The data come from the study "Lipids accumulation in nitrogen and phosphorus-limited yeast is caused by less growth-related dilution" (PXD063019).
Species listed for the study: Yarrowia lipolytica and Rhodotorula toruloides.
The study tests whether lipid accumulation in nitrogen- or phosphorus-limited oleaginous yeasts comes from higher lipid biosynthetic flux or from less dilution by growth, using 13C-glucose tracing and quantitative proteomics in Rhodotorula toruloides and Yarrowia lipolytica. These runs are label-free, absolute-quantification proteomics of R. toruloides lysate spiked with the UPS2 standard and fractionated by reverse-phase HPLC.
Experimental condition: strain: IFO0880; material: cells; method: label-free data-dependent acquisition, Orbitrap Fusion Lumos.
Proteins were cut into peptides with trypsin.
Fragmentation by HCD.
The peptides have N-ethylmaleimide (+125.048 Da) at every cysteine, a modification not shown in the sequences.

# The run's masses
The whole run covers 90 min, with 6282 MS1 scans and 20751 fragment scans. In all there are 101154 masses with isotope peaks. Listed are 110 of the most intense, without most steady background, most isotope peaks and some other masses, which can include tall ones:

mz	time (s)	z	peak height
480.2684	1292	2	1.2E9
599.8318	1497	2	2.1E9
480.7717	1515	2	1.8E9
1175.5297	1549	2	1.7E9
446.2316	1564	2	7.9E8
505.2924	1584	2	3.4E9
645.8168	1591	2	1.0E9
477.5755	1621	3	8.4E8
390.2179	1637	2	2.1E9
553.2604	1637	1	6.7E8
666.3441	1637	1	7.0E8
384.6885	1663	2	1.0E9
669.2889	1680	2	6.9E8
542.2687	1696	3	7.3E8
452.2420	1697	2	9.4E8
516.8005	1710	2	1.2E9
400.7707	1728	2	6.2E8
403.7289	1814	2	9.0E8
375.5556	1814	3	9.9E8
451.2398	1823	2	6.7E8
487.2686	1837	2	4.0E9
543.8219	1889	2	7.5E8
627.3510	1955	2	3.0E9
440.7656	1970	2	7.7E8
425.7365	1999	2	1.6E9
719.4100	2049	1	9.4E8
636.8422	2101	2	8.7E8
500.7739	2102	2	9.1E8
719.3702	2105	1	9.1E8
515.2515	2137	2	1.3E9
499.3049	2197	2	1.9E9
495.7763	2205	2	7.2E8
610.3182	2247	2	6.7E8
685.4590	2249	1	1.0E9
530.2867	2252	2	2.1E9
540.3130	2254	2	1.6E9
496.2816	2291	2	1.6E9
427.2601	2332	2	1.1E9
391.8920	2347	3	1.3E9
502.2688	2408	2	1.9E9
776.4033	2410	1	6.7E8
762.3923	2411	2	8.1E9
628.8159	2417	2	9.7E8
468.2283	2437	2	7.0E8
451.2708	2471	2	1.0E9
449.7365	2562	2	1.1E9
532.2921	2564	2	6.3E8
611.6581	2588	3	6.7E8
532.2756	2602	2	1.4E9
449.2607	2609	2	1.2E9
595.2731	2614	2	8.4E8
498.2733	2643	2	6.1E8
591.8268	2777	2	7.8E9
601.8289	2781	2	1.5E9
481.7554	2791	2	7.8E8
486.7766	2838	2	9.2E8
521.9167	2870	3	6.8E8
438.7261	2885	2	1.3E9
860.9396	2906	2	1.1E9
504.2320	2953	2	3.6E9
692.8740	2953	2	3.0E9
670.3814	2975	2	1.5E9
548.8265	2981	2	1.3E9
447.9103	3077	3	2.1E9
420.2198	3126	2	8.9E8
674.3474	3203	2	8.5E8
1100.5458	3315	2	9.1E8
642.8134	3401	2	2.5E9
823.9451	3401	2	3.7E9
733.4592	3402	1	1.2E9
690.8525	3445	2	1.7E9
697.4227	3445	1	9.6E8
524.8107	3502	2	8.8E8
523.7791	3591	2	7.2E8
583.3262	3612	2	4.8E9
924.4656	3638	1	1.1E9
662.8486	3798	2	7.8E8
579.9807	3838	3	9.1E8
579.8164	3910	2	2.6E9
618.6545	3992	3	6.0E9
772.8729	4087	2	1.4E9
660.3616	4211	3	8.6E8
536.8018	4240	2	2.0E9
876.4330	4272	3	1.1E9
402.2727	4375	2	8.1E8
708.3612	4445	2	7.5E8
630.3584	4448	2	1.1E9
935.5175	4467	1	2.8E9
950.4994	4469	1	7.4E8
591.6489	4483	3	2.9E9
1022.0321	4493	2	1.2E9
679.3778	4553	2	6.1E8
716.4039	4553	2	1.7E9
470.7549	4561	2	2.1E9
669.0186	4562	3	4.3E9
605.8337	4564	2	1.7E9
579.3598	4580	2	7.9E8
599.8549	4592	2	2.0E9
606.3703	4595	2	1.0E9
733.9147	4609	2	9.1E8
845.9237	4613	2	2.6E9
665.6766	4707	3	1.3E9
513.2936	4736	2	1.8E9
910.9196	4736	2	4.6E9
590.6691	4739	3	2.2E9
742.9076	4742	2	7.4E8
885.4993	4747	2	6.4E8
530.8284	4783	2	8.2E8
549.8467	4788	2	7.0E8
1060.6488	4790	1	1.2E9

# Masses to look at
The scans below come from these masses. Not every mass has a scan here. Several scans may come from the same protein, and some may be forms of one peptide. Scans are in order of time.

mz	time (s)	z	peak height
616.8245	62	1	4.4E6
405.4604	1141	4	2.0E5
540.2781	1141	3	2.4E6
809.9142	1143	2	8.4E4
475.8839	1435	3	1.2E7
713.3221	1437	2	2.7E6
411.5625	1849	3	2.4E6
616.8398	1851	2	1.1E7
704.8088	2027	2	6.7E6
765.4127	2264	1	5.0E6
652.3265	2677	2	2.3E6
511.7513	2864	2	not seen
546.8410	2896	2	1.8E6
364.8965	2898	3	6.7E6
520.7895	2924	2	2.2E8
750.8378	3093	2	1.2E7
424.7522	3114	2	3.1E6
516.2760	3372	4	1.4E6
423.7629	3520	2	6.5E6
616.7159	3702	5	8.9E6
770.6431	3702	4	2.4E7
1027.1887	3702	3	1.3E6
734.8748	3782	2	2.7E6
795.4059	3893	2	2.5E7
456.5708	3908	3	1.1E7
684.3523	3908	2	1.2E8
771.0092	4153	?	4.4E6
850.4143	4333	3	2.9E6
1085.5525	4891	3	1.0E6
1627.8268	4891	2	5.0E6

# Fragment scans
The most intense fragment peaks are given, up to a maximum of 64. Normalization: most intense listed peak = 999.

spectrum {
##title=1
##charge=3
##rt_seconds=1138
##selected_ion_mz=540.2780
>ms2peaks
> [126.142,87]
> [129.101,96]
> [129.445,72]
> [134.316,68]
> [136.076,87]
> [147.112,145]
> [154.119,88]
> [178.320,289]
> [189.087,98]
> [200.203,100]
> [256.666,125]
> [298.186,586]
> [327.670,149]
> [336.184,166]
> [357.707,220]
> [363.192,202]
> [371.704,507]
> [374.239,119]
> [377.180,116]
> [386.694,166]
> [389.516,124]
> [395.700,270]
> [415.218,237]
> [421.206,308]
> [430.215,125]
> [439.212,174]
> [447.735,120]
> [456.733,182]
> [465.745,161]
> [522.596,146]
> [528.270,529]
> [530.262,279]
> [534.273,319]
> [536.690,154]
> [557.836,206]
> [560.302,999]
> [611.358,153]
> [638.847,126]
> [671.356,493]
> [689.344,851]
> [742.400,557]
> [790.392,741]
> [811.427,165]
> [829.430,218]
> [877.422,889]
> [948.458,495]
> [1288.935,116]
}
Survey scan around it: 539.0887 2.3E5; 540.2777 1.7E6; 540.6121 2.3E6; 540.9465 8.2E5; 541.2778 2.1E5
Suggested sequence: KRPSAMASTEGEGGIK
ID confidence: 90%
Matched peaks: 129.10 [y1-H2O]; 147.11 [y1]; 189.09 [internal-ST]; 327.67 [b6-NH3^2+]; 336.18 [b6^2+]; 363.19 [b7-NH3^2+]; 371.70 [b7^2+]; 374.24 [y4]; 386.69 [y8-H2O^2+]; 395.70 [y8^2+]; 415.22 [b8^2+]; 430.22 [y9-H2O^2+]; 439.21 [y9^2+]; 456.73 [b9-H2O^2+]; 465.75 [b9^2+]; 530.26 [b10^2+]; 534.27 [p-H2O^3+]; 560.30 [y6]; 671.36 [b6]; 689.34 [y7]; 742.40 [b7]; 790.39 [y8]; 811.43 [b8-H2O]; 829.43 [b8]; 877.42 [y9]; 948.46 [y10]

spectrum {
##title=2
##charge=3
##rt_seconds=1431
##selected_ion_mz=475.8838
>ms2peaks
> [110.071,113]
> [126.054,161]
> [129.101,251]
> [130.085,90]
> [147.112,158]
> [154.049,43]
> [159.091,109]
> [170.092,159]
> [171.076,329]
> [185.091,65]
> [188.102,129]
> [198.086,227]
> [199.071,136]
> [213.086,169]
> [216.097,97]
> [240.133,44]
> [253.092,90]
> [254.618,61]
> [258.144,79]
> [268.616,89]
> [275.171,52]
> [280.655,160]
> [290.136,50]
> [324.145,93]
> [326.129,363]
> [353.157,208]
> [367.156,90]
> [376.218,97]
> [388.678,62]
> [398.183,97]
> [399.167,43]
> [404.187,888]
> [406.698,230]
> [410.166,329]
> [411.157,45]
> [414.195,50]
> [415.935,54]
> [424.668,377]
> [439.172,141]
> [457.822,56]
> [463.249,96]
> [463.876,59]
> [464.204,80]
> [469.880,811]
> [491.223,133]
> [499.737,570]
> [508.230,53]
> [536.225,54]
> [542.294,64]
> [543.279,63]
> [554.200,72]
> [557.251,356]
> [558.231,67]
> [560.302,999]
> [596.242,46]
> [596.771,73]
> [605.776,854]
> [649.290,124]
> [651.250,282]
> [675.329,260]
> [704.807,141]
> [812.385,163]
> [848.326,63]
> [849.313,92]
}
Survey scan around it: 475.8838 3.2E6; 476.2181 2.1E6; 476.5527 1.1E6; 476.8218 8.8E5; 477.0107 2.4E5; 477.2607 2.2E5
Suggested sequence: QSPDWHDPSTQK
ID confidence: 99%
Matched peaks: 110.07 [immonium H]; 129.10 [y1-H2O]; 130.09 [y1-NH3]; 147.11 [y1]; 159.09 [immonium W]; 185.09 [internal-SP]; 188.10 [a2]; 198.09 [b2-H2O]; 199.07 [b2-NH3]; 213.09 [internal-PD]; 216.10 [b2]; 253.09 [internal-HD]; 258.14 [y2-NH3]; 275.17 [y2]; 280.66 [y5^2+]; 324.15 [internal-WH]; 367.16 [b6-H2O^2+]; 376.22 [y3]; 398.18 [y7-NH3^2+]; 399.17 [internal-PDW]; 404.19 [y10^3+]; 406.70 [y7^2+]; 410.17 [b4-H2O]; 414.20 [internal-PSTQ]; 424.67 [b7-H2O^2+]; 439.17 [internal-DWH]; 463.25 [y4]; 469.88 [p-H2O^3+]; 491.22 [y8-NH3^2+]; 499.74 [y8^2+]; 536.23 [internal-PDWH]; 542.29 [y5-H2O]; 543.28 [y5-NH3]; 554.20 [internal-DWHD]; 557.25 [y9^2+]; 560.30 [y5]; 596.24 [b5-H2O]; 596.77 [y10-H2O^2+]; 605.78 [y10^2+]; 649.29 [y11^2+]; 651.25 [internal-PDWHD]; 675.33 [y6]; 812.39 [y7]; 848.33 [b7-H2O]; 849.31 [b7-NH3]

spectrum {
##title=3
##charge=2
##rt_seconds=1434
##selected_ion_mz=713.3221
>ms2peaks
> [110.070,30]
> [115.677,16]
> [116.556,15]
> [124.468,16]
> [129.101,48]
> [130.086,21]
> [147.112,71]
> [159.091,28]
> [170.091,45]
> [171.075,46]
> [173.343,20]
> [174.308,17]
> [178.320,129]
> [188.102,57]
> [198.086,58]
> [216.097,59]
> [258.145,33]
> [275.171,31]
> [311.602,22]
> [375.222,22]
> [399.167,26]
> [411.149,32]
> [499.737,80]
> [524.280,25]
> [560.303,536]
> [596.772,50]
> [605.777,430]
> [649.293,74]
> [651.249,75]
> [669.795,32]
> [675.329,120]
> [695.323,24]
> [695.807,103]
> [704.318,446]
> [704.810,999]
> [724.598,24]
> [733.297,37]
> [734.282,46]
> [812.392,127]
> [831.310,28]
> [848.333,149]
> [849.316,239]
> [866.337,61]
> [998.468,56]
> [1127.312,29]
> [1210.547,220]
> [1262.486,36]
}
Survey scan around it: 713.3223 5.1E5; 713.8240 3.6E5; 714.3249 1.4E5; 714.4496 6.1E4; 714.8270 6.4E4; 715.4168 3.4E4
The same neutral mass as scan 2, at another charge and at about the same time. Recurring here: that scan's y1, y2, y5, y6, y7, y8^2+, y10^2+ and y11^2+.
Suggested sequence: QSPDWHDPSTQK
ID confidence: 99%
Matched peaks: 110.07 [immonium H]; 129.10 [y1-H2O]; 130.09 [y1-NH3]; 147.11 [y1]; 159.09 [immonium W]; 188.10 [a2]; 198.09 [b2-H2O]; 216.10 [b2]; 258.15 [y2-NH3]; 275.17 [y2]; 399.17 [internal-PDW]; 411.15 [b4-NH3]; 499.74 [y8^2+]; 560.30 [y5]; 596.77 [y10-H2O^2+]; 605.78 [y10^2+]; 649.29 [y11^2+]; 651.25 [internal-PDWHD]; 675.33 [y6]; 704.32 [p-H2O^2+]; 704.81 [p-NH3^2+]; 733.30 [b6-H2O]; 734.28 [b6-NH3]; 812.39 [y7]; 848.33 [b7-H2O]; 849.32 [b7-NH3]; 866.34 [b7]; 998.47 [y8]; 1210.55 [y10]

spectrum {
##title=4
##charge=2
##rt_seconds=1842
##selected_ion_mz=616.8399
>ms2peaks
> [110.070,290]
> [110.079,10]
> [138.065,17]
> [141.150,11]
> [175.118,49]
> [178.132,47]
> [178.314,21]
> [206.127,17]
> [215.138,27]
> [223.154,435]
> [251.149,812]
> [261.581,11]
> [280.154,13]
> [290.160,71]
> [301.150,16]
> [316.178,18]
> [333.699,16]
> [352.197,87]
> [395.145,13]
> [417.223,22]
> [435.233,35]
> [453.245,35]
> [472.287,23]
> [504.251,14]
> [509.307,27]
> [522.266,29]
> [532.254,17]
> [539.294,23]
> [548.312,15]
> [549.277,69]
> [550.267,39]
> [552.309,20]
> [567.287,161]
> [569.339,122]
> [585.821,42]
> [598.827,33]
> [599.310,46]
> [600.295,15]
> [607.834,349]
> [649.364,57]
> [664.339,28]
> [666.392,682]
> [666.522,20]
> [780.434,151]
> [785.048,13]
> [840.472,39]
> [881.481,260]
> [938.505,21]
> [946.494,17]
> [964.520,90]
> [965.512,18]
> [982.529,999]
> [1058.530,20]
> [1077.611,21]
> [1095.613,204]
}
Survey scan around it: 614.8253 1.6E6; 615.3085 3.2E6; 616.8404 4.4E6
Suggested sequence: HLTTNPPPSLR
ID confidence: 99%
Matched peaks: 110.07 [immonium H]; 175.12 [y1]; 215.14 [internal-LT]; 223.15 [a2]; 251.15 [b2]; 333.70 [y6^2+]; 352.20 [b3]; 435.23 [b4-H2O]; 453.25 [b4]; 472.29 [y4]; 539.29 [a5]; 548.31 [y10^2+]; 549.28 [b5-H2O]; 552.31 [y5-NH3]; 567.29 [b5]; 569.34 [y5]; 607.83 [p-H2O^2+]; 649.36 [y6-NH3]; 664.34 [b6]; 666.39 [y6]; 780.43 [y7]; 881.48 [y8]; 964.52 [y9-H2O]; 982.53 [y9]; 1077.61 [y10-H2O]; 1095.61 [y10]

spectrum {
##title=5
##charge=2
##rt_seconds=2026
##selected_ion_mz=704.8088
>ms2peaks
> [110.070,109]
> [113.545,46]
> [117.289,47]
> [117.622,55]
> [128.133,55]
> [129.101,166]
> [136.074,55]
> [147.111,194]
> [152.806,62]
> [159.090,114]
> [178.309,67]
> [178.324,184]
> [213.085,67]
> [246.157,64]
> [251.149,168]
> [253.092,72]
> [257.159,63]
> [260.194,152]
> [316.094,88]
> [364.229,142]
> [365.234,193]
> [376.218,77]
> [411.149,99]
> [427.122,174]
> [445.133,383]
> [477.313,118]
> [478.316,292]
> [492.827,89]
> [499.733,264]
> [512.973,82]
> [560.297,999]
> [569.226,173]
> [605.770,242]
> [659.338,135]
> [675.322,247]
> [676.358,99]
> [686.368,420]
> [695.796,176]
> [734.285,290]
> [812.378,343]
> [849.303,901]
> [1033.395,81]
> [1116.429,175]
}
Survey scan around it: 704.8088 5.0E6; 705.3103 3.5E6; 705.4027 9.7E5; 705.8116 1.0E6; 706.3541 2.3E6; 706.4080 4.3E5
Compared with scan 2, this peptide measures about 17.03 Da lighter. Recurring here: scan 2's y1, y3, y5, y6, y7, y8^2+ and y10^2+.
Suggested sequence: [Gln->pyro-Glu]-QSPDWHDPSTQK
ID confidence: 99%
Matched peaks: 110.07 [immonium H]; 129.10 [y1-H2O]; 147.11 [y1]; 159.09 [immonium W]; 213.09 [internal-PD]; 253.09 [internal-HD]; 257.16 [y2-H2O]; 376.22 [y3]; 411.15 [b4]; 499.73 [y8^2+]; 560.30 [y5]; 605.77 [y10^2+]; 675.32 [y6]; 695.80 [p-H2O^2+]; 734.29 [b6]; 812.38 [y7]; 849.30 [b7]; 1033.40 [b9]; 1116.43 [b10-H2O]

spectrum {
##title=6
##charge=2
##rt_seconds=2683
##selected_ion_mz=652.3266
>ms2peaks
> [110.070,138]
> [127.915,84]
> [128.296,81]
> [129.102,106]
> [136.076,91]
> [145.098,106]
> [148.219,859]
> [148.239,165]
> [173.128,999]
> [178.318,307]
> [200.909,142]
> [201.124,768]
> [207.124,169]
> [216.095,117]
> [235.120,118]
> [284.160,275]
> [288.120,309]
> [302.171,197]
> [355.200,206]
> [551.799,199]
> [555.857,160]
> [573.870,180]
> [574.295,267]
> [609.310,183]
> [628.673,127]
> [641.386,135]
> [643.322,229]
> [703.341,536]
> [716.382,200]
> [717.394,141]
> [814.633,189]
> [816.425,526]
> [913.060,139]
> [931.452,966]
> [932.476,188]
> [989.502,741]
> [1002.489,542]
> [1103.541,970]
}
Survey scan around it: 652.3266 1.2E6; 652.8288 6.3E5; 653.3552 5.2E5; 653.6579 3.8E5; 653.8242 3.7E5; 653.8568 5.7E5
Suggested sequence: SITADIEENGVR
ID confidence: 99%
Matched peaks: 173.13 [a2]; 201.12 [b2]; 284.16 [b3-H2O]; 288.12 [internal-TAD]; 302.17 [b3]; 355.20 [b4-H2O]; 574.30 [y5]; 643.32 [p-H2O^2+]; 703.34 [y6]; 816.43 [y7]; 931.45 [y8]; 1002.49 [y9]; 1103.54 [y10]

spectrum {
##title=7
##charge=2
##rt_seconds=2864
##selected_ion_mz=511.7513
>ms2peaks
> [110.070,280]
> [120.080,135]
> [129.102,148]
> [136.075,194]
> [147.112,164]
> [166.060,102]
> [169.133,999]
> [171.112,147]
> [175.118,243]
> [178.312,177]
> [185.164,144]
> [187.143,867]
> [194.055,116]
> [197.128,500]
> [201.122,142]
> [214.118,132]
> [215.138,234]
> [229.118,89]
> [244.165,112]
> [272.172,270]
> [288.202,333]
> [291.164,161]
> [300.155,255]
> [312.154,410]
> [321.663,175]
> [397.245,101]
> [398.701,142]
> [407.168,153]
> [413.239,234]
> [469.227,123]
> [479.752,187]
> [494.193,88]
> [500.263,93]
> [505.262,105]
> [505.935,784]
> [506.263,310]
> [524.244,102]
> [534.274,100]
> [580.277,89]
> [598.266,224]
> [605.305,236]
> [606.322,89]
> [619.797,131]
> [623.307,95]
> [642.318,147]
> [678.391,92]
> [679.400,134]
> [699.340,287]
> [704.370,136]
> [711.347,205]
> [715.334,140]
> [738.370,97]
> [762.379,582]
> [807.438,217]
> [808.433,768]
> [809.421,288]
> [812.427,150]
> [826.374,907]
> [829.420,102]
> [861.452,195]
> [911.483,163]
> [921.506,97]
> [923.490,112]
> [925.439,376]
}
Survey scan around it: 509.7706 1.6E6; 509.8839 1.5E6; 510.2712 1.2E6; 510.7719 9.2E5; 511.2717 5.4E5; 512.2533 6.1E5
Suggested sequence: PVDIEFM[Oxidation]R
ID confidence: 99%
Matched peaks: 120.08 [immonium F]; 169.13 [a2]; 175.12 [y1]; 197.13 [b2]; 312.15 [b3]; 479.75 [p-CH4SO^2+]; 598.27 [y4]; 711.35 [y5]; 762.38 [y6-CH4SO]; 826.37 [y6]; 925.44 [y7]

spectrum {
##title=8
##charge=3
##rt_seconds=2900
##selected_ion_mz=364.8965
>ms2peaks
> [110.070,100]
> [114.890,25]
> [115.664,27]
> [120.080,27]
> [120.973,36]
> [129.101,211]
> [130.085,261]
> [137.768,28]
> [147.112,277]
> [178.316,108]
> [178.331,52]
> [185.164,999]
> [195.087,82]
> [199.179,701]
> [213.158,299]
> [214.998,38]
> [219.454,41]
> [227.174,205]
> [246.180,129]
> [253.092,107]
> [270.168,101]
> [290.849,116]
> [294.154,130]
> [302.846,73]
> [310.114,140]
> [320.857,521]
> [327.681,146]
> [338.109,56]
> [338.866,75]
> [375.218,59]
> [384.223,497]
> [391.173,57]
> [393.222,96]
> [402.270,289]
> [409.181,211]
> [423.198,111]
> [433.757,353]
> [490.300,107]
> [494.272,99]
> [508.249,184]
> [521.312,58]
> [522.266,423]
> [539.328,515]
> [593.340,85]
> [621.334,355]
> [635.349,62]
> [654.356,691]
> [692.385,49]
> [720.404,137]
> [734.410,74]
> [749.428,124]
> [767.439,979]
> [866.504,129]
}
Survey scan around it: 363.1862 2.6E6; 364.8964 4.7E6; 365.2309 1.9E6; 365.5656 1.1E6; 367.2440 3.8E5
Suggested sequence: ILVLDHGVVK
ID confidence: 99%
Matched peaks: 110.07 [immonium H]; 129.10 [y1-H2O]; 130.09 [y1-NH3]; 147.11 [y1]; 185.16 [internal-LV-CO]; 195.09 [internal-HG]; 199.18 [a2]; 213.16 [internal-LV]; 227.17 [b2]; 246.18 [y2]; 253.09 [internal-DH]; 270.17 [y5^2+]; 294.15 [internal-HGV]; 310.11 [internal-DHG]; 327.68 [y6^2+]; 375.22 [y7-H2O^2+]; 384.22 [y7^2+]; 393.22 [internal-HGVV]; 402.27 [y4]; 409.18 [internal-DHGV]; 423.20 [internal-LDHG]; 433.76 [y8^2+]; 490.30 [y9^2+]; 539.33 [y5]; 654.36 [y6]; 749.43 [y7-H2O]; 767.44 [y7]; 866.50 [y8]

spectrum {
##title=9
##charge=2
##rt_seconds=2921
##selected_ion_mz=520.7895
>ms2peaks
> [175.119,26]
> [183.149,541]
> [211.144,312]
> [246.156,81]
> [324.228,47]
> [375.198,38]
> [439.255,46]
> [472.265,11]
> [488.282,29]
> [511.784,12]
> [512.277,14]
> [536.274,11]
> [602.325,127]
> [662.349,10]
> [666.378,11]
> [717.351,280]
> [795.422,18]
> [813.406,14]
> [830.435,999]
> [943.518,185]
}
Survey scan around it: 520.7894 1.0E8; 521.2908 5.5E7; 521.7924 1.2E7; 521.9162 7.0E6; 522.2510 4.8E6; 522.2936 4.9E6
Suggested sequence: PILDNIEAR
ID confidence: 99%
Matched peaks: 175.12 [y1]; 183.15 [a2]; 211.14 [b2]; 246.16 [y2]; 324.23 [b3]; 375.20 [y3]; 439.26 [b4]; 472.27 [y8^2+]; 488.28 [y4]; 511.78 [p-H2O^2+]; 512.28 [p-NH3^2+]; 536.27 [b5-NH3]; 602.33 [y5]; 666.38 [b6]; 717.35 [y6]; 795.42 [b7]; 813.41 [y7-NH3]; 830.44 [y7]; 943.52 [y8]

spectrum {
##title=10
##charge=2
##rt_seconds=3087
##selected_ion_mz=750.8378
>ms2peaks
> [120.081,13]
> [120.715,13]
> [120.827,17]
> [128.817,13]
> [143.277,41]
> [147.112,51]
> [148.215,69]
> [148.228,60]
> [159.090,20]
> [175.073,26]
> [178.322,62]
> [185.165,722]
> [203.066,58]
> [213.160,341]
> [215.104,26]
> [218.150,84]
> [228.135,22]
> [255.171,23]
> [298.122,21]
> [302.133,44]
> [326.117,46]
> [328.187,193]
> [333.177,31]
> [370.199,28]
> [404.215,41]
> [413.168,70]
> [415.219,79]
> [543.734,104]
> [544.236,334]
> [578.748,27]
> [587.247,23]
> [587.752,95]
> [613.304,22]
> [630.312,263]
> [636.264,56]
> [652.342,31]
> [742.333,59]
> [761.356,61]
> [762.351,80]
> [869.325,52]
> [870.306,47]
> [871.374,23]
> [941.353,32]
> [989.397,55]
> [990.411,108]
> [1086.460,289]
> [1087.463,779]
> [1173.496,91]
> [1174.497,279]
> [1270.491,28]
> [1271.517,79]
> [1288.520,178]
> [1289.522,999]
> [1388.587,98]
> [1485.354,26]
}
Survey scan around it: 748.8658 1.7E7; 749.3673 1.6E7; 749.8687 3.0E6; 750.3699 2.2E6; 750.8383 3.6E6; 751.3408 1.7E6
Suggested sequence: IVDSPCMPEADAK
ID confidence: 99%
Matched peaks: 147.11 [y1]; 175.07 [internal-DS-CO]; 185.17 [a2]; 203.07 [internal-DS]; 213.16 [b2]; 215.10 [internal-VD]; 218.15 [y2]; 298.12 [internal-PC-CO]; 302.13 [internal-VDS]; 326.12 [internal-PC]; 328.19 [b3]; 333.18 [y3]; 404.22 [y4]; 413.17 [internal-PEAD]; 415.22 [b4]; 543.73 [y9^2+]; 587.25 [y10^2+]; 630.31 [y6]; 742.33 [p-NH3^2+]; 761.36 [y7]; 871.37 [b7]; 1086.46 [y9]; 1173.50 [y10]; 1288.52 [y11]

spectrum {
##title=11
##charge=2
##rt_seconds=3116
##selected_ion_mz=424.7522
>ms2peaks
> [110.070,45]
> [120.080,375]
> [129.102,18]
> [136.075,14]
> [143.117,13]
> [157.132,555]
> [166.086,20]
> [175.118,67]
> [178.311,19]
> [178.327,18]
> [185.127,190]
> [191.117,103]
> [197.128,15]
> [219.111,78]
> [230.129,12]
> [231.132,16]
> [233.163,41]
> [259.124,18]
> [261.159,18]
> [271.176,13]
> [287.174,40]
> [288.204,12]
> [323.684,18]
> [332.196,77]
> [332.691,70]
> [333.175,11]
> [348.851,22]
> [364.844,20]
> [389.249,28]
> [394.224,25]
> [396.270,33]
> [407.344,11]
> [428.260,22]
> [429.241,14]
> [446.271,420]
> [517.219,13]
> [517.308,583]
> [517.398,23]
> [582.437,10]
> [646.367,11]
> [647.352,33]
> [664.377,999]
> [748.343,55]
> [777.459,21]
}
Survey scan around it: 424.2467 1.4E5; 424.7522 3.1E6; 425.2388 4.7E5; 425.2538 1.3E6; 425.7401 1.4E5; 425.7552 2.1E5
Suggested sequence: ALFAGTLR
ID confidence: 99%
Matched peaks: 120.08 [immonium F]; 157.13 [a2]; 175.12 [y1]; 185.13 [b2]; 191.12 [internal-FA-CO]; 219.11 [internal-FA]; 233.16 [internal-LF-CO]; 261.16 [internal-LF]; 271.18 [y2-NH3]; 288.20 [y2]; 323.68 [y6-H2O^2+]; 332.20 [b3]; 332.69 [y6^2+]; 389.25 [y3]; 428.26 [y4-H2O]; 429.24 [y4-NH3]; 446.27 [y4]; 517.31 [y5]; 646.37 [y6-H2O]; 647.35 [y6-NH3]; 664.38 [y6]; 777.46 [y7]

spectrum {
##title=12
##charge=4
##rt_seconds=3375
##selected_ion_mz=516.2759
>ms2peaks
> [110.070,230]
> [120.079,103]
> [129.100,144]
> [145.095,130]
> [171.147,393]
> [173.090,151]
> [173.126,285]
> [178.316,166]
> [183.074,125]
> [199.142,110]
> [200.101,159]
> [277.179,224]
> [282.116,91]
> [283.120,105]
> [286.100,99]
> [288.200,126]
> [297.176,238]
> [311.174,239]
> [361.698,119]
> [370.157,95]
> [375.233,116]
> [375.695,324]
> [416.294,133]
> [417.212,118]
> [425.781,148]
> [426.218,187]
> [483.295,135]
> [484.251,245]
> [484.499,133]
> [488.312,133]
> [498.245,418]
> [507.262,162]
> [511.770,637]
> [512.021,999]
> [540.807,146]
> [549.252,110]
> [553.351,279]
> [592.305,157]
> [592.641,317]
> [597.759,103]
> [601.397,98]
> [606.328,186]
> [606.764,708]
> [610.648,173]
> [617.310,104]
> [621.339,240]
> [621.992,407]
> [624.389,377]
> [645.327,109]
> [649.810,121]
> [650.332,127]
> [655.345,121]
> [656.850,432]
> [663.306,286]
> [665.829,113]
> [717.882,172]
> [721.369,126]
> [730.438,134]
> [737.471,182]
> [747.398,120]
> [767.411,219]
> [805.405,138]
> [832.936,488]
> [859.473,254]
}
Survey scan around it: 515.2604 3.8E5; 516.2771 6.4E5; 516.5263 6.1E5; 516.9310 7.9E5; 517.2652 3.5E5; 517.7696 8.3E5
Suggested sequence: LVRDHETMDDILAHLRK
ID confidence: 99%
Matched peaks: 110.07 [immonium H]; 129.10 [y1-H2O]; 277.18 [y4^2+]; 311.17 [b5^2+]; 375.70 [b6^2+]; 416.29 [y3]; 417.21 [b7-H2O^2+]; 425.78 [y7^2+]; 426.22 [b7^2+]; 483.30 [y8^2+]; 511.77 [p-H2O^4+]; 512.02 [p-NH3^4+]; 540.81 [y9^2+]; 549.25 [b9^2+]; 553.35 [y4]; 597.76 [b10-H2O^2+]; 606.33 [y10^2+]; 606.76 [b10^2+]; 617.31 [y15^3+]; 621.34 [b5]; 624.39 [y5]; 650.33 [y16^3+]; 656.85 [y11^2+]; 663.31 [b11^2+]; 721.37 [y12^2+]; 737.47 [y6]

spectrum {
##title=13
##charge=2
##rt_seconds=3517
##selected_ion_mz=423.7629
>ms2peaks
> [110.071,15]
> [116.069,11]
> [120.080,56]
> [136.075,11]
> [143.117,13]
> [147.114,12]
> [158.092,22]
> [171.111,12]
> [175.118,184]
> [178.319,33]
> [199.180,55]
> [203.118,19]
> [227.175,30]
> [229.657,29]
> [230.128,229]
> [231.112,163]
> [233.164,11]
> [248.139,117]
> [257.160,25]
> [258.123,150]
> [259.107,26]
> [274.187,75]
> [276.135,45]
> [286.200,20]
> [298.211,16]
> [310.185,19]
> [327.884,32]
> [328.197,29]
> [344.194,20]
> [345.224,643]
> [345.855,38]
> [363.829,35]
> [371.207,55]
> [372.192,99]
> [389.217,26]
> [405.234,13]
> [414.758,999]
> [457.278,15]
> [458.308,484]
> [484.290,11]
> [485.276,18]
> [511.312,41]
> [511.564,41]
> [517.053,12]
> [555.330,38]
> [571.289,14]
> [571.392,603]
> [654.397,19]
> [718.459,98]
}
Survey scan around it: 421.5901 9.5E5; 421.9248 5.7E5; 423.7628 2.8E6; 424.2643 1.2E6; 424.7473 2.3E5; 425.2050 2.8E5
Suggested sequence: QFLIAVR
ID confidence: 99%
Matched peaks: 120.08 [immonium F]; 143.12 [internal-AV-CO]; 158.09 [y1-NH3]; 171.11 [internal-AV]; 175.12 [y1]; 199.18 [internal-LI-CO]; 227.18 [internal-LI]; 229.66 [y4^2+]; 248.14 [a2]; 257.16 [y2-NH3]; 258.12 [b2-H2O]; 259.11 [b2-NH3]; 274.19 [y2]; 276.14 [b2]; 286.20 [y5^2+]; 298.21 [internal-LIA]; 328.20 [y3-NH3]; 345.22 [y3]; 371.21 [b3-H2O]; 372.19 [b3-NH3]; 389.22 [b3]; 414.76 [p-H2O^2+]; 458.31 [y4]; 484.29 [b4-H2O]; 485.28 [b4-NH3]; 555.33 [b5-H2O]; 571.39 [y5]; 654.40 [b6-H2O]; 718.46 [y6]

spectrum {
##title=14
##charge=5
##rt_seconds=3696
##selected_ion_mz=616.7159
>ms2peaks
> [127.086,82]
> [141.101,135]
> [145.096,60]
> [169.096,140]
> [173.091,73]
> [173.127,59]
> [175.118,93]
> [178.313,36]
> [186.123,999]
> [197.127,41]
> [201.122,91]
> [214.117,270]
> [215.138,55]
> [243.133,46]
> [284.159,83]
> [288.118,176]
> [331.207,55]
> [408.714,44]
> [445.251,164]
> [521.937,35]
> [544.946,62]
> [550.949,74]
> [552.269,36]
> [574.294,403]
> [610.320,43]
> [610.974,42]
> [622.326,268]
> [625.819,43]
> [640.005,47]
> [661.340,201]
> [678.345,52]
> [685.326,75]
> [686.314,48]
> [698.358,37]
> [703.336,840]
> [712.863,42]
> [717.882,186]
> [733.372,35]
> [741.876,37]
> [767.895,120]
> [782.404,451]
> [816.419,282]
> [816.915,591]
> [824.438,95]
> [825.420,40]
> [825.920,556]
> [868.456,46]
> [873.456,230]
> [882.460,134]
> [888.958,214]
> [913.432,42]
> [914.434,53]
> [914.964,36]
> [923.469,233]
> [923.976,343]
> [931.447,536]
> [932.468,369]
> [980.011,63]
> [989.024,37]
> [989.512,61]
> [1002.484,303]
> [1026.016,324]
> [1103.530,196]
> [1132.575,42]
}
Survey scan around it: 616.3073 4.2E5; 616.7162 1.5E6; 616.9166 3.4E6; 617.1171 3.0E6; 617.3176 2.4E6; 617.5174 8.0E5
Relative to scan 6, this peptide measures about 1775.90 Da heavier. Shared peaks include that scan's y5, y6, y7, y8, y9 and y10.
Suggested sequence: NVPAPHHERPQTVAIESITADIEENGVR
ID confidence: 99%
Matched peaks: 141.10 [internal-PA-CO]; 145.10 [internal-TA-CO]; 169.10 [internal-PA]; 173.09 [internal-TA]; 173.13 [internal-TV-CO]; 175.12 [y1]; 186.12 [a2]; 197.13 [internal-VP]; 201.12 [internal-TV]; 214.12 [b2]; 215.14 [internal-IT]; 243.13 [internal-IE]; 288.12 [internal-TAD]; 331.21 [y3]; 408.71 [y7^2+]; 445.25 [y4]; 552.27 [y10^2+]; 574.29 [y5]; 685.33 [y6-H2O]; 686.31 [y6-NH3]; 703.34 [y6]; 767.90 [b14^2+]; 816.42 [y7]; 824.44 [b15^2+]; 888.96 [b16^2+]; 913.43 [y8-H2O]; 923.47 [b17-H2O^2+]; 923.98 [b17-H2O^2+ isotope]; 931.45 [y8]; 932.47 [b17^2+]; 980.01 [b18-H2O^2+]; 989.02 [b18^2+]; 1002.48 [y9]; 1103.53 [y10]; 1132.58 [b21^2+]

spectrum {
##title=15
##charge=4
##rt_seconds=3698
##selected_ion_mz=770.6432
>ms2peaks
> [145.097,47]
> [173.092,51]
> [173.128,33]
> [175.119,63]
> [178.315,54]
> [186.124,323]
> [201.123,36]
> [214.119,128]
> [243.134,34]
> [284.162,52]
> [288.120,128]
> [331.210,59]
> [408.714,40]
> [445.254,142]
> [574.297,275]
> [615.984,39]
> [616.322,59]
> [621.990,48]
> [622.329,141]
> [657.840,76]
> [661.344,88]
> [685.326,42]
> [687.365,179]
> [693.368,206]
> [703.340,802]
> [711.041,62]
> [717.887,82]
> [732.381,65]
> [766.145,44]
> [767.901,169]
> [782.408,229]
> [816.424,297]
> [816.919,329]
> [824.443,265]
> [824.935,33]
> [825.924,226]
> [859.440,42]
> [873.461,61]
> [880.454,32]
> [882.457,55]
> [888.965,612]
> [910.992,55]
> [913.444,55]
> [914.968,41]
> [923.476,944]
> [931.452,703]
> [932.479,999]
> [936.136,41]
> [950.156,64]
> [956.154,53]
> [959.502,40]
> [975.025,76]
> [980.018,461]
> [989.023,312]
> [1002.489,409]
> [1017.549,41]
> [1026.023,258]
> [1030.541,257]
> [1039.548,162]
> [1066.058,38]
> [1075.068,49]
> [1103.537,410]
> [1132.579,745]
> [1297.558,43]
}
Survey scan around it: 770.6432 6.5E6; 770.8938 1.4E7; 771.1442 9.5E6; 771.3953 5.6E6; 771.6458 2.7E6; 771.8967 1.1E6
The same neutral mass as scan 14, at another charge and at about the same time. Recurring here: scan 14's y4, y5, y6, y7, y7^2+, y8, y9 and y10.
Suggested sequence: NVPAPHHERPQTVAIESITADIEENGVR
ID confidence: 99%
Matched peaks: 145.10 [internal-TA-CO]; 173.09 [internal-TA]; 173.13 [internal-TV-CO]; 175.12 [y1]; 186.12 [a2]; 201.12 [internal-TV]; 214.12 [b2]; 243.13 [internal-IE]; 288.12 [internal-TAD]; 331.21 [y3]; 408.71 [y7^2+]; 445.25 [y4]; 574.30 [y5]; 616.32 [b6]; 621.99 [b17^3+]; 685.33 [y6-H2O]; 693.37 [b19^3+]; 703.34 [y6]; 732.38 [b13^2+]; 766.15 [p-H2O^4+]; 767.90 [b14^2+]; 816.42 [y7]; 824.44 [b15^2+]; 880.45 [b16-NH3^2+]; 888.97 [b16^2+]; 913.44 [y8-H2O]; 923.48 [b17-H2O^2+]; 931.45 [y8]; 932.48 [b17^2+]; 936.14 [b26^3+]; 956.15 [y26^3+]; 980.02 [b18-H2O^2+]; 989.02 [b18^2+]; 1002.49 [y9]; 1030.54 [b19-H2O^2+]; 1039.55 [b19^2+]; 1066.06 [b20-H2O^2+]; 1075.07 [b20^2+]; 1103.54 [y10]; 1132.58 [b21^2+]

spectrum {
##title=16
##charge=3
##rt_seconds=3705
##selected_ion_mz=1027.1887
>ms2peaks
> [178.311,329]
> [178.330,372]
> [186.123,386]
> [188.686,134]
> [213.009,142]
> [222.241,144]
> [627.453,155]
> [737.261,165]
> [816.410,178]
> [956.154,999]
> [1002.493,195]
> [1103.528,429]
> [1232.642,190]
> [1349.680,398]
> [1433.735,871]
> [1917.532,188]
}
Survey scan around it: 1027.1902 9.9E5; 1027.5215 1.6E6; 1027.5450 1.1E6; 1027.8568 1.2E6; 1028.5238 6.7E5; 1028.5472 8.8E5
The same neutral mass as scan 15, in a different charge state and at about the same time. Shared peaks include that scan's y7, y9, y10 and y26^3+.
Suggested sequence: NVPAPHHERPQTVAIESITADIEENGVR
ID confidence: 60%
Matched peaks: 186.12 [a2]; 816.41 [y7]; 956.15 [y26^3+]; 1002.49 [y9]; 1103.53 [y10]; 1232.64 [y22^2+]; 1349.68 [y24^2+]; 1433.74 [y26^2+]

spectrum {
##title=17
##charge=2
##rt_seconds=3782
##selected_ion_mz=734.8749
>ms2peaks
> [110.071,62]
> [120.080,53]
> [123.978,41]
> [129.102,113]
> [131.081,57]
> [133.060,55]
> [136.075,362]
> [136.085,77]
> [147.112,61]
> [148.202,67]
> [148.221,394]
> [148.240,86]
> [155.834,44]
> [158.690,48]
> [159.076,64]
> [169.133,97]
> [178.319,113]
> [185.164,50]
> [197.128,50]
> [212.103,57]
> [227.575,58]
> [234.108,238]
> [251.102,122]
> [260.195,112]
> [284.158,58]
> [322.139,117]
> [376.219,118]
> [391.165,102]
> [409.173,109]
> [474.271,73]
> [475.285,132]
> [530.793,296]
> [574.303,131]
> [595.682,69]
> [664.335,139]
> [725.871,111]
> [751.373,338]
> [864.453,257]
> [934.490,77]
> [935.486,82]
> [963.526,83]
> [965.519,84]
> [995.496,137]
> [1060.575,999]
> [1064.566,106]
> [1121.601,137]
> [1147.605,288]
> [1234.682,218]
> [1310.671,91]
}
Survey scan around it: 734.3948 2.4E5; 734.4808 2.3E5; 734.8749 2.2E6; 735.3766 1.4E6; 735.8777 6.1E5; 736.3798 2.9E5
Suggested sequence: SAYSPVLSFTGSPR
ID confidence: 99%
Matched peaks: 120.08 [immonium F]; 131.08 [a2]; 136.08 [immonium Y]; 159.08 [b2]; 169.13 [internal-PV-CO]; 197.13 [internal-PV]; 251.10 [internal-YS]; 284.16 [internal-SPV]; 322.14 [b3]; 391.17 [b4-H2O]; 409.17 [b4]; 530.79 [y10^2+]; 574.30 [y11^2+]; 664.34 [y6]; 725.87 [p-H2O^2+]; 751.37 [y7]; 864.45 [y8]; 963.53 [y9]; 1060.58 [y10]; 1147.61 [y11]; 1310.67 [y12]

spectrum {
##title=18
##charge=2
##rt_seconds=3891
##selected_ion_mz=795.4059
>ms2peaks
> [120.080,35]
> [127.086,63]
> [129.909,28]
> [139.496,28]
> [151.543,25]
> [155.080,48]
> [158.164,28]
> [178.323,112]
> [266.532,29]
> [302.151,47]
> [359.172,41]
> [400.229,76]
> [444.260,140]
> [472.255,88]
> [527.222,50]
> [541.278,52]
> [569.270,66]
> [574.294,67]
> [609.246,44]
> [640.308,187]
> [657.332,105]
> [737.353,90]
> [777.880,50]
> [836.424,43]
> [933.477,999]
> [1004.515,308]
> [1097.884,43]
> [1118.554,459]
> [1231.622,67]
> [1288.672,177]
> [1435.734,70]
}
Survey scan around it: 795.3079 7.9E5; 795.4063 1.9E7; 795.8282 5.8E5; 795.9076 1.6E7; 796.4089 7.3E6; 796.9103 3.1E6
Suggested sequence: GPFGLNAPVYSSPAGR
ID confidence: 99%
Matched peaks: 120.08 [immonium F]; 127.09 [a2]; 155.08 [b2]; 302.15 [b3]; 359.17 [b4]; 400.23 [y4]; 444.26 [a5]; 472.26 [b5]; 569.27 [b6-NH3]; 574.29 [y6]; 640.31 [b7-NH3]; 657.33 [b7]; 737.35 [y7]; 836.42 [y8]; 933.48 [y9]; 1004.52 [y10]; 1118.55 [y11]; 1231.62 [y12]; 1288.67 [y13]; 1435.73 [y14]

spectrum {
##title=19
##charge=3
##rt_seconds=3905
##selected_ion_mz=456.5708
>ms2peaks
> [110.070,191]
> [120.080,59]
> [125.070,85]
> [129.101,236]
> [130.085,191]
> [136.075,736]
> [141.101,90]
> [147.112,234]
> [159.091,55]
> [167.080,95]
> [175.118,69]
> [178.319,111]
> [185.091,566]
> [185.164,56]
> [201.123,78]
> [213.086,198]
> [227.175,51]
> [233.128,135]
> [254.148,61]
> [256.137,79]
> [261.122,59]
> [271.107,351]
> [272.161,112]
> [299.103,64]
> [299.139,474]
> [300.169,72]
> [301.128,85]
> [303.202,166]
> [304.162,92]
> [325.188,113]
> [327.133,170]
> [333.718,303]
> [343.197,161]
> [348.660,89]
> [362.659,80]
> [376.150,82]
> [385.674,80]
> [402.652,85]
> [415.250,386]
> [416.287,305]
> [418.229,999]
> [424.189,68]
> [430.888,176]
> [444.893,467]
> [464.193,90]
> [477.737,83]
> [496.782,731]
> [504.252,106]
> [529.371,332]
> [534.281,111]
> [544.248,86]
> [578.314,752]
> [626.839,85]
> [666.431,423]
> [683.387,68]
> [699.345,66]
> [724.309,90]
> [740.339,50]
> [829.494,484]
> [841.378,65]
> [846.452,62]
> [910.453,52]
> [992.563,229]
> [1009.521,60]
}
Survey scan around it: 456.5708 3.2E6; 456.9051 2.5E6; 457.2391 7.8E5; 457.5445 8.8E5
Suggested sequence: DPYYYHLLGVK
ID confidence: 99%
Matched peaks: 110.07 [immonium H]; 129.10 [y1-H2O]; 130.09 [y1-NH3]; 136.08 [immonium Y]; 147.11 [y1]; 185.09 [a2]; 213.09 [b2]; 227.18 [internal-LL]; 233.13 [internal-PY-CO]; 261.12 [internal-PY]; 299.14 [internal-YY-CO]; 301.13 [internal-YH]; 303.20 [y3]; 327.13 [internal-YY]; 333.72 [y6^2+]; 376.15 [b3]; 415.25 [y7^2+]; 416.29 [y4]; 418.23 [y10^3+]; 424.19 [internal-PYY]; 464.19 [internal-YYH]; 496.78 [y8^2+]; 529.37 [y5]; 578.31 [y9^2+]; 626.84 [y10^2+]; 666.43 [y6]; 724.31 [internal-PYYYH]; 829.49 [y7]; 992.56 [y8]

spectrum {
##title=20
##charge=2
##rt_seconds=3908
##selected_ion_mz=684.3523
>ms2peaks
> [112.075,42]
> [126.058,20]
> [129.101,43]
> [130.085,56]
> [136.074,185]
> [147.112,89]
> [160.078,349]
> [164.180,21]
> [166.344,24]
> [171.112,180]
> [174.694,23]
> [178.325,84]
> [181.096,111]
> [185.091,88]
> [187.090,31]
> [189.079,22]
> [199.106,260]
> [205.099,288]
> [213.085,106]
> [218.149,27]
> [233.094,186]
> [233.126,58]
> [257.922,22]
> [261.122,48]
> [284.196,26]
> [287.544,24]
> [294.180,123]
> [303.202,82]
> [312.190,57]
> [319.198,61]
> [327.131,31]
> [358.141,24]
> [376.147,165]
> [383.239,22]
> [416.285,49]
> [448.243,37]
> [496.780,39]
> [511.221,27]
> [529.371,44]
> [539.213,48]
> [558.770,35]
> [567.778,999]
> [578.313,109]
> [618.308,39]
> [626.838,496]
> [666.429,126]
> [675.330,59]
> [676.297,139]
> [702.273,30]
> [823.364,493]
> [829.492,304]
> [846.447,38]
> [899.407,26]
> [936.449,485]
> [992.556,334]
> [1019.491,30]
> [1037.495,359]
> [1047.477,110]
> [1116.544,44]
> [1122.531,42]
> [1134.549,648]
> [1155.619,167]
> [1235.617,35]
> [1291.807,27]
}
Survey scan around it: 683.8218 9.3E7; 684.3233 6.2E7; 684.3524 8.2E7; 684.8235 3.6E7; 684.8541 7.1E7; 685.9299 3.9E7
The same neutral mass as scan 19, at another charge and at about the same time. Recurring here: scan 19's y4, y5, y6, y7, y8, y8^2+, y9^2+ and y10^2+.
Suggested sequence: DPYYYHLLGVK
ID confidence: 99%
Matched peaks: 129.10 [y1-H2O]; 130.09 [y1-NH3]; 136.07 [immonium Y]; 147.11 [y1]; 185.09 [a2]; 213.09 [b2]; 284.20 [internal-LLG]; 303.20 [y3]; 358.14 [b3-H2O]; 376.15 [b3]; 416.29 [y4]; 496.78 [y8^2+]; 511.22 [a4]; 529.37 [y5]; 539.21 [b4]; 578.31 [y9^2+]; 626.84 [y10^2+]; 666.43 [y6]; 702.27 [b5]; 829.49 [y7]; 992.56 [y8]; 1047.48 [b8-H2O]; 1122.53 [b9]; 1155.62 [y9]
Further peaks fit a co-eluting peptide: MTPTIFCETAK, 2+, precursor 683.82. Ions: 218.15 [y2]; 233.09 [b2]; 319.20 [y3]; 448.24 [y4]; 676.30 [y5]; 823.36 [y6]; 936.45 [y7]; 1037.50 [y8]; 1134.55 [y9]

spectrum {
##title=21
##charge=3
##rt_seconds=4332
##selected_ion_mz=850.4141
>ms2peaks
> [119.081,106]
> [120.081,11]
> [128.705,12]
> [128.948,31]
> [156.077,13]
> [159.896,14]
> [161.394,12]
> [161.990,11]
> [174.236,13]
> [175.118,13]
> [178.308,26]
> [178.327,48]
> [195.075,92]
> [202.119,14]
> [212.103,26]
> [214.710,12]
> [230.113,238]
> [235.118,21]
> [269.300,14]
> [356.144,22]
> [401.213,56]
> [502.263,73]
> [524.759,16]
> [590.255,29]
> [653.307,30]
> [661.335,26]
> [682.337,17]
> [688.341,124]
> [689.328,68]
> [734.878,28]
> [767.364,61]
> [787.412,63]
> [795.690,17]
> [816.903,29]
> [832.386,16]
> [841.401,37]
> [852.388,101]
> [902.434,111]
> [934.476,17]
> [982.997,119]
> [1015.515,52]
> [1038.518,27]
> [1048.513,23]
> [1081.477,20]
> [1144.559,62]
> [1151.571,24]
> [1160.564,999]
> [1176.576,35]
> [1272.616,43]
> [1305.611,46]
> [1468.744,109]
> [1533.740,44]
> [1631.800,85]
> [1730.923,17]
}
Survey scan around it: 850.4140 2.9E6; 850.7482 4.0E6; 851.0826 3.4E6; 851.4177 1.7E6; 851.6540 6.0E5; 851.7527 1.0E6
Suggested sequence: TQPEEPHVYPVQELDVWTPER
ID confidence: 99%
Matched peaks: 175.12 [y1]; 202.12 [a2]; 212.10 [b2-H2O]; 230.11 [b2]; 235.12 [internal-PH]; 356.14 [internal-PEE]; 401.21 [y3]; 502.26 [y4]; 590.26 [internal-PEEPH]; 682.34 [internal-PVQELD]; 688.34 [y5]; 689.33 [internal-PEEPHV]; 734.88 [y12^2+]; 787.41 [y6]; 902.43 [y7]; 934.48 [y15^2+]; 983.00 [y16^2+]; 1015.52 [y8]; 1038.52 [y17-H2O^2+]; 1081.48 [b9]; 1144.56 [y9]; 1151.57 [y19-H2O^2+]; 1160.56 [y19^2+]; 1272.62 [y10]; 1468.74 [y12]; 1631.80 [y13]

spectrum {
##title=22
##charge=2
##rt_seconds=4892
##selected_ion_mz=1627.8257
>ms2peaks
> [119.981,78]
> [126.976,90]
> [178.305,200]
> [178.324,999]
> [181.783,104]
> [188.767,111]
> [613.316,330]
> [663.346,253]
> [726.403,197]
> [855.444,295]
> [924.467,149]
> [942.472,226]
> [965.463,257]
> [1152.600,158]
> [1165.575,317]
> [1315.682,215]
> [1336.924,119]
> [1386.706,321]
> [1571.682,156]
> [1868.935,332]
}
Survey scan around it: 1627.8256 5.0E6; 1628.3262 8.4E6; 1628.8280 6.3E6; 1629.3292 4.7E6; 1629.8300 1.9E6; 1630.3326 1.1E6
Suggested sequence: IPTTAEIESPIYAPYGSSVISINSTPNAAYK
ID confidence: 90%
Matched peaks: 613.32 [b6]; 663.35 [y6]; 726.40 [b7]; 855.44 [b8]; 924.47 [b9-H2O]; 942.47 [b9]; 965.46 [y9]; 1152.60 [b11]; 1165.58 [y11]; 1315.68 [b12]; 1386.71 [b13]; 1868.94 [y18]

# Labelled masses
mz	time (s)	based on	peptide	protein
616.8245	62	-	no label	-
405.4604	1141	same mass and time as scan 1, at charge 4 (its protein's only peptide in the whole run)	KRPSAMASTEGEGGIK	ATP-dependent Clp protease proteolytic subunit (A0A0K3C7J9) (rests on one peptide)
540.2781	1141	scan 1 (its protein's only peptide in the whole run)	KRPSAMASTEGEGGIK	ATP-dependent Clp protease proteolytic subunit (A0A0K3C7J9) (rests on one peptide)
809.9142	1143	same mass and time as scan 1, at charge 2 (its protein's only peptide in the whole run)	KRPSAMASTEGEGGIK	ATP-dependent Clp protease proteolytic subunit (A0A0K3C7J9) (rests on one peptide)
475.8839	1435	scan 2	QSPDWHDPSTQK	Putative ATP-binding cassette ABC transporter (A0A0K3CG85)
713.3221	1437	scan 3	QSPDWHDPSTQK	Putative ATP-binding cassette ABC transporter (A0A0K3CG85)
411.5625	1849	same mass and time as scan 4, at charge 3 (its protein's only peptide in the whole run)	HLTTNPPPSLR	Glycosyl transferase family 64 domain-domain containing protein (A0A0K3C8W7) (rests on one peptide)
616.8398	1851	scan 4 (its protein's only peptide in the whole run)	HLTTNPPPSLR	Glycosyl transferase family 64 domain-domain containing protein (A0A0K3C8W7) (rests on one peptide)
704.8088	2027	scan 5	[Gln->pyro-Glu]-QSPDWHDPSTQK	Putative ATP-binding cassette ABC transporter (A0A0K3CG85)
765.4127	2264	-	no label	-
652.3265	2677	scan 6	SITADIEENGVR	BY PROTMAP: gi|472586028|gb|EMS23570.1| septin AspB [Rhodosporidium toruloides NP11] gi|647395569|emb|CDR37087.1| RHTO0S02e10594g1_1 [Rhodosporidium toruloides] (A0A0K3CAT7)
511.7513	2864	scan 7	PVDIEFM[Oxidation]R	BY PROTMAP: gi|472586028|gb|EMS23570.1| septin AspB [Rhodosporidium toruloides NP11] gi|647395569|emb|CDR37087.1| RHTO0S02e10594g1_1 [Rhodosporidium toruloides] (A0A0K3CAT7)
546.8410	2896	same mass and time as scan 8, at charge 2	ILVLDHGVVK	Putative ATP-binding cassette ABC transporter (A0A0K3CG85)
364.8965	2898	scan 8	ILVLDHGVVK	Putative ATP-binding cassette ABC transporter (A0A0K3CG85)
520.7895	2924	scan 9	PILDNIEAR	BY PROTMAP: gi|472586028|gb|EMS23570.1| septin AspB [Rhodosporidium toruloides NP11] gi|647395569|emb|CDR37087.1| RHTO0S02e10594g1_1 [Rhodosporidium toruloides] (A0A0K3CAT7)
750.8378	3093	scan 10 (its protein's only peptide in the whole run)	IVDSPCMPEADAK	DNA repair protein RAD51 homolog (A0A061AUW7) (rests on one peptide)
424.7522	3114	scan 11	ALFAGTLR	Putative ATP-binding cassette ABC transporter (A0A0K3CG85)
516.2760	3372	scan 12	LVRDHETMDDILAHLRK	Flap endonuclease 1 (A0A0K3CNS9)
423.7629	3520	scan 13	QFLIAVR	Flap endonuclease 1 (A0A0K3CNS9)
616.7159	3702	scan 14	NVPAPHHERPQTVAIESITADIEENGVR	BY PROTMAP: gi|472586028|gb|EMS23570.1| septin AspB [Rhodosporidium toruloides NP11] gi|647395569|emb|CDR37087.1| RHTO0S02e10594g1_1 [Rhodosporidium toruloides] (A0A0K3CAT7)
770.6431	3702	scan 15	NVPAPHHERPQTVAIESITADIEENGVR	BY PROTMAP: gi|472586028|gb|EMS23570.1| septin AspB [Rhodosporidium toruloides NP11] gi|647395569|emb|CDR37087.1| RHTO0S02e10594g1_1 [Rhodosporidium toruloides] (A0A0K3CAT7)
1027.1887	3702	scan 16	NVPAPHHERPQTVAIESITADIEENGVR (uncertain)	BY PROTMAP: gi|472586028|gb|EMS23570.1| septin AspB [Rhodosporidium toruloides NP11] gi|647395569|emb|CDR37087.1| RHTO0S02e10594g1_1 [Rhodosporidium toruloides] (A0A0K3CAT7), if the peptide is right
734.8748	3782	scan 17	SAYSPVLSFTGSPR	Putative ATP-binding cassette ABC transporter (A0A0K3CG85)
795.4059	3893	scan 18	GPFGLNAPVYSSPAGR	BY PROTMAP: gi|472583782|gb|EMS21406.1| GATA transcription factor [Rhodosporidium toruloides NP11] gi|647402199|emb|CDR48480.1| RHTO0S18e00980g1_1 [Rhodosporidium toruloides] (A0A0K3CC29)
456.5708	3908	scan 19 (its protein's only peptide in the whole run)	DPYYYHLLGVK	alanine--glyoxylate transaminase (A0A511KES7) (rests on one peptide)
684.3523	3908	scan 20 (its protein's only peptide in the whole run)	DPYYYHLLGVK	alanine--glyoxylate transaminase (A0A511KES7) (rests on one peptide)
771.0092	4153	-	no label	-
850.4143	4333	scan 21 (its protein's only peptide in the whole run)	TQPEEPHVYPVQELDVWTPER	J domain-containing protein (A0A2T0A7I9) (rests on one peptide)
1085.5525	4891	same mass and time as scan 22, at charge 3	IPTTAEIESPIYAPYGSSVISINSTPNAAYK	BY PROTMAP: gi|472583782|gb|EMS21406.1| GATA transcription factor [Rhodosporidium toruloides NP11] gi|647402199|emb|CDR48480.1| RHTO0S18e00980g1_1 [Rhodosporidium toruloides] (A0A0K3CC29)
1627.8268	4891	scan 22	IPTTAEIESPIYAPYGSSVISINSTPNAAYK	BY PROTMAP: gi|472583782|gb|EMS21406.1| GATA transcription factor [Rhodosporidium toruloides NP11] gi|647402199|emb|CDR48480.1| RHTO0S18e00980g1_1 [Rhodosporidium toruloides] (A0A0K3CC29)

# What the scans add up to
- Scans 2, 3, 5, 8, 11 and 17: 4 peptides of Putative ATP-binding cassette ABC transporter (FGENESH: predicted gene_6.318, A0A0K3CG85). These scans cover residues 112-123, 1558-1565, 1714-1723 and 1977-1990 of its 2179 residues.
- Scans 6, 7, 9, 14 and 15: 4 peptides of BY PROTMAP: gi|472586028|gb|EMS23570.1| septin AspB [Rhodosporidium toruloides NP11] gi|647395569|emb|CDR37087.1| RHTO0S02e10594g1_1 [Rhodosporidium toruloides] (FGENESH: predicted gene_1.117, A0A0K3CAT7). These scans cover residues 77-104, 127-135 and 172-179 of its 422 residues. Scan 16 may belong here too.
- Scans 12 and 13: 2 peptides of Flap endonuclease 1 (FGENESH: predicted gene_14.64, A0A0K3CNS9). These scans cover residues 41-47 and 250-266 of its 382 residues.
- Scans 18 and 22: 2 peptides of BY PROTMAP: gi|472583782|gb|EMS21406.1| GATA transcription factor [Rhodosporidium toruloides NP11] gi|647402199|emb|CDR48480.1| RHTO0S18e00980g1_1 [Rhodosporidium toruloides] (FGENESH: predicted gene_4.90, A0A0K3CC29). These scans cover residues 261-291 and 889-904 of its 1127 residues.